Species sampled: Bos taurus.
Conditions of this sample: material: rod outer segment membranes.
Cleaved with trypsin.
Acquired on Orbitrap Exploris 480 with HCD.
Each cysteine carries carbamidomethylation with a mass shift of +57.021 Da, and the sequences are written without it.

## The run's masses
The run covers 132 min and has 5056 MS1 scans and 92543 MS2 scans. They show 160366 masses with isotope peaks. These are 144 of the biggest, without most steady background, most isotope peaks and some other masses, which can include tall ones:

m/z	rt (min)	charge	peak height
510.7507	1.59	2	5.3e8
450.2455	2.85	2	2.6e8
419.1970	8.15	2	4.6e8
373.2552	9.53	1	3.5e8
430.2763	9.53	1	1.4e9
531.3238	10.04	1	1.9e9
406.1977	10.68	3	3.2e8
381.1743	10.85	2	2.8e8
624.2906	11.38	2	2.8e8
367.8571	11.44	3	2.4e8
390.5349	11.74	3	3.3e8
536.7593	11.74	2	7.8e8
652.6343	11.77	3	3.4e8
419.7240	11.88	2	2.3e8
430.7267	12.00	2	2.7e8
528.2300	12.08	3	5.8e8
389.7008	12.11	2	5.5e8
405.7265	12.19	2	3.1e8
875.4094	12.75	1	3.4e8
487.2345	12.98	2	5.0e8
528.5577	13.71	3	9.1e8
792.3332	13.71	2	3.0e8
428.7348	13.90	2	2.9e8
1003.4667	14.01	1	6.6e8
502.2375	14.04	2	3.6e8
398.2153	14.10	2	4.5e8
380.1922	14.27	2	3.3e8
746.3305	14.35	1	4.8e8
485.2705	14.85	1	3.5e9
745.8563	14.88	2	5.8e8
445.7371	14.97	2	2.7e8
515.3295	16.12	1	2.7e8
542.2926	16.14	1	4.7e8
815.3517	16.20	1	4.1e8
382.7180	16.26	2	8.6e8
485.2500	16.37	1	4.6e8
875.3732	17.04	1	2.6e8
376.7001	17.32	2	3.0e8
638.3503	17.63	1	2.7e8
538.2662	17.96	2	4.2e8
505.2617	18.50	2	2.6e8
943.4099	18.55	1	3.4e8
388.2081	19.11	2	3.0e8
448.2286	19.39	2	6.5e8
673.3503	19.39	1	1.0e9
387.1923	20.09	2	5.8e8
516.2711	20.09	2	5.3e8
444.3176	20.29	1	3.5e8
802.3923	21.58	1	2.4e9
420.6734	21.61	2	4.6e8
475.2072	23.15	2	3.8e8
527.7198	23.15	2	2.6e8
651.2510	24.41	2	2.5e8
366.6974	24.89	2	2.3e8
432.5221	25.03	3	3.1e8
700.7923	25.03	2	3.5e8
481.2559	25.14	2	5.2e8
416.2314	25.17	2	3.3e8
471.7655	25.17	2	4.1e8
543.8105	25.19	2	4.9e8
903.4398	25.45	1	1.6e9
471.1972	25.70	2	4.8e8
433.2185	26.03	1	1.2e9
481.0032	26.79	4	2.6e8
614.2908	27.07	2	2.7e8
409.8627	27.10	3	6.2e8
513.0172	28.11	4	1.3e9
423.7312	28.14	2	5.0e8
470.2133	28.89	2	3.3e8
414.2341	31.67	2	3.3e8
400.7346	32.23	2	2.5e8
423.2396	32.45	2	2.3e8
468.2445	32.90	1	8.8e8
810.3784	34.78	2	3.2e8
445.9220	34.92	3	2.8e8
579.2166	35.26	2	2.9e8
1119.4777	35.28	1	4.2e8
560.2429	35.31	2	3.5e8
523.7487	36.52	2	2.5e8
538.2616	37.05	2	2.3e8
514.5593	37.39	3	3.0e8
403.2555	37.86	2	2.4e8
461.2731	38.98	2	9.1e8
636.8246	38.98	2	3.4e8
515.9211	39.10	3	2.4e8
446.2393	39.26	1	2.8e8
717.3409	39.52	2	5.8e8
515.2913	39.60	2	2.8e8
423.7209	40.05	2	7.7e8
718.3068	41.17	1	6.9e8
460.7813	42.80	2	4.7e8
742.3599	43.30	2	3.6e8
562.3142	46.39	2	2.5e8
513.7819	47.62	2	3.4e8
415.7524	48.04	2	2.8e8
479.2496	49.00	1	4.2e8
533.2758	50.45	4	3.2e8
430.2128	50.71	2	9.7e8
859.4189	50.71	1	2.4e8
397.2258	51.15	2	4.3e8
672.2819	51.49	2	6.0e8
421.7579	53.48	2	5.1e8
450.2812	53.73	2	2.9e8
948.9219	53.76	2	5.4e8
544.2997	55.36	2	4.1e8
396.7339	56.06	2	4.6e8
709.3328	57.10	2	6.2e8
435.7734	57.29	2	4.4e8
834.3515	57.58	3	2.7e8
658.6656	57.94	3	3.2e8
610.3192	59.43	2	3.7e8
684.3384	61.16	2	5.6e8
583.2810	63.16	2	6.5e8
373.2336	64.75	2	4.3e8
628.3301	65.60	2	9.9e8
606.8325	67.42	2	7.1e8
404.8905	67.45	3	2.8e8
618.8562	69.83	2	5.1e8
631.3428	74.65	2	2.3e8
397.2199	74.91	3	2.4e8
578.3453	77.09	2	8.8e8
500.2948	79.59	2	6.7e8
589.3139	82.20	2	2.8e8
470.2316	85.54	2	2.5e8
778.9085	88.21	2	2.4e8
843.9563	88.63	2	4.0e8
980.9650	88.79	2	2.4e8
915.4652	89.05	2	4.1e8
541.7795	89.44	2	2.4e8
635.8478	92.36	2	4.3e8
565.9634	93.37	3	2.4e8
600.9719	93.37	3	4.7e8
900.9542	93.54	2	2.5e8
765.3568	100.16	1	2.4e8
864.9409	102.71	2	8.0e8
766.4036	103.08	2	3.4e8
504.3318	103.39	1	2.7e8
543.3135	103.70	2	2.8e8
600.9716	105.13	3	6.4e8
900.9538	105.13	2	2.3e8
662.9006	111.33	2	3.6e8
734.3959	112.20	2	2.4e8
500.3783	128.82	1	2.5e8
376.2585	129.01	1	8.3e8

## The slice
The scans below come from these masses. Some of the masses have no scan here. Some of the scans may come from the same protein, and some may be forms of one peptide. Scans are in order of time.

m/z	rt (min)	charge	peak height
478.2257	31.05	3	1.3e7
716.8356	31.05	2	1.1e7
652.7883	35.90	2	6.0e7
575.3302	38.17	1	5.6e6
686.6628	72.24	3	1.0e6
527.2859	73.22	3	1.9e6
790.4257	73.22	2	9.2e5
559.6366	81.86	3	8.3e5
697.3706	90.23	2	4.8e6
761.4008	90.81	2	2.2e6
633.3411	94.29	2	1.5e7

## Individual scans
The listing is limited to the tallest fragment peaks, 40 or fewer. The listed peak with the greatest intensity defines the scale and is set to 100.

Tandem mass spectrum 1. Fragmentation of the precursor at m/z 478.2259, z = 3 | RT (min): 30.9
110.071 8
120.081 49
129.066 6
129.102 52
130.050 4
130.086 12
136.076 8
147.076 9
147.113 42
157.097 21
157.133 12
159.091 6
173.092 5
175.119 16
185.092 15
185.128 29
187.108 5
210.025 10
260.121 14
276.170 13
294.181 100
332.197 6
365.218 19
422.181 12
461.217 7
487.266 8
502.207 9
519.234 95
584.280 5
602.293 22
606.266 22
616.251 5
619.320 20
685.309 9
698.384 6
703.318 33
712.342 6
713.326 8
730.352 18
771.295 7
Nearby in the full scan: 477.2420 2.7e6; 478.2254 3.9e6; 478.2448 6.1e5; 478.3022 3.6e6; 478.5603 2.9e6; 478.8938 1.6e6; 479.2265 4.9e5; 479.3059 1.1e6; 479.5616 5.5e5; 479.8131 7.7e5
Marked peaks:
mz,ion
159.09,Imm-W
175.12,y(1)
260.12,y(4) 2+
422.18,y(3)
487.27,b(4)
502.21,y(4)-NH3
519.23,y(4)
584.28,b(5)-H2O
602.29,b(5)
606.27,y(5)
685.31,y(6)-H2O
703.32,y(6)
712.34,b(6)-H2O
713.33,b(6)-NH3
730.35,b(6)
Top hit: KWTADQPSPSCR
Estimated confidence: very strong, 99%

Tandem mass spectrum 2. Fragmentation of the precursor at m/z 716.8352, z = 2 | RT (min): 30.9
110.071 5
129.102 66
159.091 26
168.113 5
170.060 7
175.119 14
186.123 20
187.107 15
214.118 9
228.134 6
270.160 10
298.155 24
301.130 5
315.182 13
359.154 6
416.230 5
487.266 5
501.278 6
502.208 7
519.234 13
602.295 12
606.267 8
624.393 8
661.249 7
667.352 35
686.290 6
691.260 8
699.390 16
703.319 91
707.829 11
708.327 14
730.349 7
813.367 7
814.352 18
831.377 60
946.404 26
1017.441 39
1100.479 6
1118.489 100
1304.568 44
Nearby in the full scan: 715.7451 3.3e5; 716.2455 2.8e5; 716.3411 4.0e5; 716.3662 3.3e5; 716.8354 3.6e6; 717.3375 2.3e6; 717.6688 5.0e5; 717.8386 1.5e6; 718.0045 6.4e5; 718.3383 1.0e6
The same neutral mass as scan 1, in a different charge state and at about the same time. The peaks in common include that scan's b(4), b(5), b(6), y(1), y(4), y(5) and y(6).
Marked peaks:
mz,ion
159.09,Imm-W
175.12,y(1)
298.16,b(2)-NH3
315.18,b(2)
416.23,b(3)
487.27,b(4)
502.21,y(4)-NH3
519.23,y(4)
602.30,b(5)
606.27,y(5)
686.29,y(6)-NH3
703.32,y(6)
707.83,p-H2O 2+
708.33,p-NH3 2+
730.35,b(6)
813.37,y(7)-H2O
814.35,y(7)-NH3
831.38,y(7)
946.40,y(8)
1017.44,y(9)
1100.48,y(10)-H2O
1118.49,y(10)
1304.57,y(11)
Top hit: KWTADQPSPSCR
Estimated confidence: very strong, 99%

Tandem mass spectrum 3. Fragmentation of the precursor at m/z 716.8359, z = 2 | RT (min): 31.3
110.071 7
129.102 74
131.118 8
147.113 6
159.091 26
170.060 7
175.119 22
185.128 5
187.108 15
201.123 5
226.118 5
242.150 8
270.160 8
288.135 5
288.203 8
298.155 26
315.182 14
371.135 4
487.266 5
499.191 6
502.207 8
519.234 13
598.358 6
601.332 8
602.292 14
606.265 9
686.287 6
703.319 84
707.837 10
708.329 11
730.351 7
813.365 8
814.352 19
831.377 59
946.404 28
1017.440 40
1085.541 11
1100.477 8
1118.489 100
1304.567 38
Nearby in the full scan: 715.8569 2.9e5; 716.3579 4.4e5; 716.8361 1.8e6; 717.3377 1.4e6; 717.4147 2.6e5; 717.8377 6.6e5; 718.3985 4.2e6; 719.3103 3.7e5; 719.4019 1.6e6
The same neutral mass as scan 1, at another charge and at about the same time. Recurring here: scan 1's b(4), b(5), b(6), y(1), y(4), y(5) and y(6).
Marked peaks:
mz,ion
159.09,Imm-W
175.12,y(1)
226.12,QP internal
288.14,WT internal
298.16,b(2)-NH3
315.18,b(2)
487.27,b(4)
502.21,y(4)-NH3
519.23,y(4)
602.29,b(5)
606.27,y(5)
686.29,y(6)-NH3
703.32,y(6)
730.35,b(6)
813.37,y(7)-H2O
814.35,y(7)-NH3
831.38,y(7)
946.40,y(8)
1017.44,y(9)
1100.48,y(10)-H2O
1118.49,y(10)
1304.57,y(11)
Top hit: KWTADQPSPSCR
Estimated confidence: very strong, 99%

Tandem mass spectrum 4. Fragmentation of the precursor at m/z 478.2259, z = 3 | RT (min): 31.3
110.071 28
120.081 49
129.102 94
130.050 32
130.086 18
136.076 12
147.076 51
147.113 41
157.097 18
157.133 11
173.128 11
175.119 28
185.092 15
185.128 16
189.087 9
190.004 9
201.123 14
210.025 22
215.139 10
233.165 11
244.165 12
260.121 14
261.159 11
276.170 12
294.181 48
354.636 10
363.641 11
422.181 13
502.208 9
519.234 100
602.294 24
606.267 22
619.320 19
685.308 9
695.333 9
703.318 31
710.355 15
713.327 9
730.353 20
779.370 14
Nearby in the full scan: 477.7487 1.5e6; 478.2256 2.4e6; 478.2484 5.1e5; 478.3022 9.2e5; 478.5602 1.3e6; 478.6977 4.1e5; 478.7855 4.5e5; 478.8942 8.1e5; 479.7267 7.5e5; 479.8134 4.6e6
The same precursor as scan 1 and at about the same time. The peaks in common include that scan's b(5), b(6), y(1), y(3), y(4), y(4) 2+, y(5) and y(6).
Marked peaks:
mz,ion
175.12,y(1)
260.12,y(4) 2+
422.18,y(3)
502.21,y(4)-NH3
519.23,y(4)
602.29,b(5)
606.27,y(5)
685.31,y(6)-H2O
703.32,y(6)
713.33,b(6)-NH3
730.35,b(6)
Top hit: KWTADQPSPSCR
Estimated confidence: very strong, 99%

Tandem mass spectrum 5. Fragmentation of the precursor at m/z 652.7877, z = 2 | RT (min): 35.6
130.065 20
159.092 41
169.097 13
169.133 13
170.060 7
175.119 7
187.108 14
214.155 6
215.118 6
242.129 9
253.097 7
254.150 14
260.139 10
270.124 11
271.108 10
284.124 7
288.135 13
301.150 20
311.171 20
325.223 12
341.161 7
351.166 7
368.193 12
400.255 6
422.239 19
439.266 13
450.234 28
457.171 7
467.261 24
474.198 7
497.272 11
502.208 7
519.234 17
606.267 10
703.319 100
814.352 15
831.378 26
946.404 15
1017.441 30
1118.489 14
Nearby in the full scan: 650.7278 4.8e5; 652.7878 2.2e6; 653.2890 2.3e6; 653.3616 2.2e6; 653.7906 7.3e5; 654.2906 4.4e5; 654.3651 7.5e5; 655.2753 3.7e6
Against scan 2, the neutral mass is about 128.10 Da lighter. Shared peaks include scan 2's y(1), y(4), y(5), y(6), y(7), y(8), y(9) and y(10). Moved by the same mass: scan 2's b(3) to 288.14 (b(2) here), b(5) to 474.20 (b(4) here).
Marked peaks:
mz,ion
159.09,Imm-W
175.12,y(1)
260.14,a(2)
270.12,b(2)-H2O
288.14,b(2)
341.16,b(3)-H2O
474.20,b(4)
502.21,y(4)-NH3
519.23,y(4)
606.27,y(5)
703.32,y(6)
814.35,y(7)-NH3
831.38,y(7)
946.40,y(8)
1017.44,y(9)
1118.49,y(10)
Top hit: WTADQPSPSCR
Estimated confidence: very strong, 99%

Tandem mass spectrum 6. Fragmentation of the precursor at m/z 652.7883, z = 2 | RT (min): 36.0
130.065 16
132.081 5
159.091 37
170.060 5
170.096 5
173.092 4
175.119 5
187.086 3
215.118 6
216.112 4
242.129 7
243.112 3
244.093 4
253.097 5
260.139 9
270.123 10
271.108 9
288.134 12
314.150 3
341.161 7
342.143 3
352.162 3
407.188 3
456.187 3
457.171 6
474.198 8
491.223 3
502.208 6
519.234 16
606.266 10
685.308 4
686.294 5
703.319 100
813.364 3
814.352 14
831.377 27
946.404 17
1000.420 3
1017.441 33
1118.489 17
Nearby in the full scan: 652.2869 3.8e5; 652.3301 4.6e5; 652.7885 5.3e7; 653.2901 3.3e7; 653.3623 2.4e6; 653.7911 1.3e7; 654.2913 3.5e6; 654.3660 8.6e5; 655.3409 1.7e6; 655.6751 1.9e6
Same precursor as scan 5 and at about the same time. Recurring here: scan 5's y(1), y(4), y(5), y(6), y(7), y(8), y(9) and y(10).
Marked peaks:
mz,ion
159.09,Imm-W
173.09,TA internal
175.12,y(1)
244.09,DQ internal
260.14,a(2)
270.12,b(2)-H2O
288.13,b(2)
341.16,b(3)-H2O
352.16,y(6) 2+
407.19,y(7)-H2O 2+
456.19,b(4)-H2O
474.20,b(4)
502.21,y(4)-NH3
519.23,y(4)
606.27,y(5)
685.31,y(6)-H2O
686.29,y(6)-NH3
703.32,y(6)
813.36,y(7)-H2O
814.35,y(7)-NH3
831.38,y(7)
946.40,y(8)
1000.42,y(9)-NH3
1017.44,y(9)
1118.49,y(10)
Top hit: WTADQPSPSCR
Estimated confidence: very strong, 99%

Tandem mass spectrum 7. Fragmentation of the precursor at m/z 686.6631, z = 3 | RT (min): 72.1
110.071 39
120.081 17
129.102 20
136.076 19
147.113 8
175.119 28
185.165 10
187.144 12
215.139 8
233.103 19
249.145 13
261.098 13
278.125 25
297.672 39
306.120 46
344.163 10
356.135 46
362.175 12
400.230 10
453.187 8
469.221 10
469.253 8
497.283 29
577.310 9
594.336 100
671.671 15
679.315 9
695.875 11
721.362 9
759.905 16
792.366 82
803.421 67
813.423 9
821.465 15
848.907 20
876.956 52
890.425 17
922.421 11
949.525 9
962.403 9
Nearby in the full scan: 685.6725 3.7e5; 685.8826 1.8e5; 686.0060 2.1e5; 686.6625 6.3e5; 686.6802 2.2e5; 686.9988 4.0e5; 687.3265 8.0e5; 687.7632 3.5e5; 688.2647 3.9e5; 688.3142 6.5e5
Marked peaks:
mz,ion
175.12,y(1)
187.14,a(2)
215.14,b(2)
249.15,y(4) 2+
297.67,y(5) 2+
344.16,b(3)-H2O
362.18,b(3)
400.23,y(3)
497.28,y(4)
577.31,y(5)-NH3
594.34,y(5)
679.32,y(13) 2+
792.37,y(15) 2+
821.47,y(8)
848.91,y(16) 2+
890.43,y(17)-CH4SO 2+
922.42,y(17) 2+
949.53,y(10)
Top hit: LTM(ox)LPECPEGAGGLPPPQR with a sodium ion in place of a proton (+21.982 Da) (unlocalised)
Estimated confidence: strong, 90%

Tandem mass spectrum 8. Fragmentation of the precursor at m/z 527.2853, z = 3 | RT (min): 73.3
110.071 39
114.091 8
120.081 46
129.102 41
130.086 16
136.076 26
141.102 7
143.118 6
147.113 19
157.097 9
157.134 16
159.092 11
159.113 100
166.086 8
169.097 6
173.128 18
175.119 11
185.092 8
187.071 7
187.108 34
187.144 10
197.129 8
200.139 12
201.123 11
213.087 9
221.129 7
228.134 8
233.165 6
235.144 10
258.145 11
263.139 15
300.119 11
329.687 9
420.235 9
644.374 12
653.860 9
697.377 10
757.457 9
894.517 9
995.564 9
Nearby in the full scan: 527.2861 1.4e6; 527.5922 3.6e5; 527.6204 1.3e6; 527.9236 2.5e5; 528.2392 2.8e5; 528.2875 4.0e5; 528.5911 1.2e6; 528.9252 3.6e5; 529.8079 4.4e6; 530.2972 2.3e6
Marked peaks:
mz,ion
110.07,Imm-H
129.10,y(1)-H2O
130.09,y(1)-NH3
147.11,y(1)
157.10,SP-CO internal
159.11,a(2)
169.10,b(2)-H2O
173.13,VT-CO internal
185.09,SP internal
187.11,b(2)
201.12,VT internal
213.09,PD internal
258.15,y(2)-NH3
300.12,SPD internal
644.37,y(5)
653.86,y(11) 2+
697.38,y(12) 2+
757.46,y(6)
894.52,y(7)
995.56,y(8)
Top hit: SVSPDVTHLLQQQK
Estimated confidence: very strong, 99%

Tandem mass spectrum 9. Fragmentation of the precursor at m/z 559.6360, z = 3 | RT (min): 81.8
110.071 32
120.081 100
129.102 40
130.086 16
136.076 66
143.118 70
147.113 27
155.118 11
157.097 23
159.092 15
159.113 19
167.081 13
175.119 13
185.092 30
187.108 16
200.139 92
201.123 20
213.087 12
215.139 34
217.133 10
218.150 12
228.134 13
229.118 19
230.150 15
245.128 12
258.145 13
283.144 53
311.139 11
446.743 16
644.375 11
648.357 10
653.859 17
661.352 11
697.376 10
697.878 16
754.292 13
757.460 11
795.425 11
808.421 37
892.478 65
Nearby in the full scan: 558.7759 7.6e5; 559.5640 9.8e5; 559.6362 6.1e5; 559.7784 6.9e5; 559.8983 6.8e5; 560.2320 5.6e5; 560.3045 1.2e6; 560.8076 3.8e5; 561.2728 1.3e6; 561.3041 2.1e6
Against scan 8, this peptide measures about 97.05 Da heavier. Recurring here: scan 8's y(1), y(5), y(6), y(11) 2+ and y(12) 2+.
Marked peaks:
mz,ion
110.07,Imm-H
129.10,y(1)-H2O
130.09,y(1)-NH3
147.11,y(1)
157.10,a(2)
167.08,b(2)-H2O
185.09,b(2)
258.15,y(2)-NH3
644.38,y(5)
653.86,y(11) 2+
697.38,y(12) 2+
697.88,y(12) 2+ isotope
757.46,y(6)
Top hit: PSVSPDVTHLLQQQK
Estimated confidence: strong, 90%

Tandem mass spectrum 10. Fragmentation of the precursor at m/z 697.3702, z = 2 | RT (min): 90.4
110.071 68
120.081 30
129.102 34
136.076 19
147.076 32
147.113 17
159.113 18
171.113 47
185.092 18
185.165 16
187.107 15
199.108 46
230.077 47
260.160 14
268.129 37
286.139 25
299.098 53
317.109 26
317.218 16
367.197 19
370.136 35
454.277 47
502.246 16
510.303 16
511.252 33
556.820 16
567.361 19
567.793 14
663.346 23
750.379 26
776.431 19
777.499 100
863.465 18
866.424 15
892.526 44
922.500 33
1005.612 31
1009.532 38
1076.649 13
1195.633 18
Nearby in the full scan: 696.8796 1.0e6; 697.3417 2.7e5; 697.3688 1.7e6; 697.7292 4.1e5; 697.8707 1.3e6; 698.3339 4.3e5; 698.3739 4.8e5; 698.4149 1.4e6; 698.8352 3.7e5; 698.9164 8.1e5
Marked peaks:
mz,ion
110.07,Imm-H
147.08,y(1)
159.11,SV-CO internal
171.11,a(2)
185.09,PS internal
187.11,SV internal
199.11,b(2)
260.16,y(2)
268.13,b(3)-H2O
286.14,b(3)
367.20,b(4)-H2O
502.25,b(10)-H2O 2+
510.30,y(4)
511.25,b(10) 2+
567.79,b(11) 2+
663.35,PDVTHL internal
866.42,b(9)-H2O
922.50,y(8)
1009.53,y(9)
1195.63,y(11)
Top hit: TPSVSPDVTHLLQ
Estimated confidence: very strong, 99%

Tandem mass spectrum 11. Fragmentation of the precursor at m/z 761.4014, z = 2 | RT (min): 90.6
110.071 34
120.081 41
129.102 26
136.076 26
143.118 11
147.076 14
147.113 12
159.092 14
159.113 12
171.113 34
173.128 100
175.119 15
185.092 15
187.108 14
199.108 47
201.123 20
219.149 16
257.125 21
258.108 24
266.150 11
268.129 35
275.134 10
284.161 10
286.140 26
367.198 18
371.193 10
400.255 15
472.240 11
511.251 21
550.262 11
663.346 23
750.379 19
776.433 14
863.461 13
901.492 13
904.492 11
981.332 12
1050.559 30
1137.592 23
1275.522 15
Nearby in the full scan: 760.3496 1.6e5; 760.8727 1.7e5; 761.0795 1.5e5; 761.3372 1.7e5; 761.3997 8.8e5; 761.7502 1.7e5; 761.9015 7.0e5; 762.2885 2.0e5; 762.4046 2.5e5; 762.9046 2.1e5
Against scan 10, the neutral mass is about 128.06 Da heavier. Recurring here: scan 10's b(2), b(3), b(10) 2+ and y(1). Moved by the same mass: that scan's y(8) to 1050.56 (y(9) here), y(9) to 1137.59 (y(10) here).
Marked peaks:
mz,ion
110.07,Imm-H
147.08,y(1)
171.11,a(2)
199.11,b(2)
257.13,y(2)-H2O
258.11,y(2)-NH3
266.15,PSV-H2O internal
268.13,b(3)-H2O
275.13,y(2)
284.16,PSV internal
286.14,b(3)
367.20,b(4)-H2O
371.19,y(3)-NH3
472.24,b(5)
511.25,b(10) 2+
550.26,PDVTH internal
663.35,PDVTHL internal
1050.56,y(9)
1137.59,y(10)
Top hit: TPSVSPDVTHLLQQ
Estimated confidence: very strong, 99%

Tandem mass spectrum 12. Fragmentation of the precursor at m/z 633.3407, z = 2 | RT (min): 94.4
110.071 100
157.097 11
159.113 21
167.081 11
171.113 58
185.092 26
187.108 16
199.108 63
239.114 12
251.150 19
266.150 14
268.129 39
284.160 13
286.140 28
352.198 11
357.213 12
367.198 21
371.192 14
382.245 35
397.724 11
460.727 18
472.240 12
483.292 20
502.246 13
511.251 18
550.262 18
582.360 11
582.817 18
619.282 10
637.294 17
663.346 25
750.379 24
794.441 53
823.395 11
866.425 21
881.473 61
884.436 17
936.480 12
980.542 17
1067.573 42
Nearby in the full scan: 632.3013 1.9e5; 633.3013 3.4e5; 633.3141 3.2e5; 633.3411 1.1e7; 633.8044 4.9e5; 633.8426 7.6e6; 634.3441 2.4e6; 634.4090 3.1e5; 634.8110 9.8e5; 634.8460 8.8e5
Relative to scan 10, the neutral mass is about 128.06 Da lighter. Shared peaks include scan 10's b(2), b(3) and b(10) 2+. Moved by the same mass: scan 10's y(4) to 382.25 (y(3) here), y(8) to 794.44 (y(7) here), y(9) to 881.47 (y(8) here), y(11) to 1067.57 (y(10) here).
Marked peaks:
mz,ion
110.07,Imm-H
157.10,PS-CO internal
159.11,SV-CO internal
167.08,PS-H2O internal
171.11,a(2)
185.09,PS internal
187.11,SV internal
199.11,b(2)
239.11,TH internal
251.15,HL internal
266.15,PSV-H2O internal
268.13,b(3)-H2O
284.16,PSV internal
286.14,b(3)
352.20,THL internal
367.20,b(4)-H2O
371.19,PSVS internal
382.25,y(3)
397.72,y(7) 2+
472.24,b(5)
483.29,y(4)
502.25,b(10)-H2O 2+
511.25,b(10) 2+
550.26,PDVTH internal
582.36,y(5)
582.82,y(11) 2+
663.35,PDVTHL internal
794.44,y(7)
866.43,b(9)-H2O
881.47,y(8)
884.44,b(9)
980.54,y(9)
1067.57,y(10)
Top hit: TPSVSPDVTHLL
Estimated confidence: very strong, 99%

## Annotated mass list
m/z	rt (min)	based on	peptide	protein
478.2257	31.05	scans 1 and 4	KWTADQPSPSCR	ABCA4
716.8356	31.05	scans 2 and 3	KWTADQPSPSCR	ABCA4
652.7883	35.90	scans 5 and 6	WTADQPSPSCR	ABCA4
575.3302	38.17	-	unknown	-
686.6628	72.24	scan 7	LTM(ox)LPECPEGAGGLPPPQR with a sodium ion in place of a proton (+21.982 Da); the site is not settled	ABCA4
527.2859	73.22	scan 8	SVSPDVTHLLQQQK	ABCA4
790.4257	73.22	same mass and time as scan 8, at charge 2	SVSPDVTHLLQQQK	ABCA4
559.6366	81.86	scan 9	PSVSPDVTHLLQQQK	ABCA4
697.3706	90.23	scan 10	TPSVSPDVTHLLQ	ABCA4
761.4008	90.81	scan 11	TPSVSPDVTHLLQQ	ABCA4
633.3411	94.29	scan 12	TPSVSPDVTHLL	ABCA4

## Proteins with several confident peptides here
- Scans 1, 2, 3, 4, 5, 6, 7, 8, 9, 10, 11 and 12: 8 peptides of Retinal-specific phospholipid-transporting ATPase ABCA4 (ABCA4, F1MWM0). These scans cover residues 1461-1487 and 1494-1512 of its 2281 residues.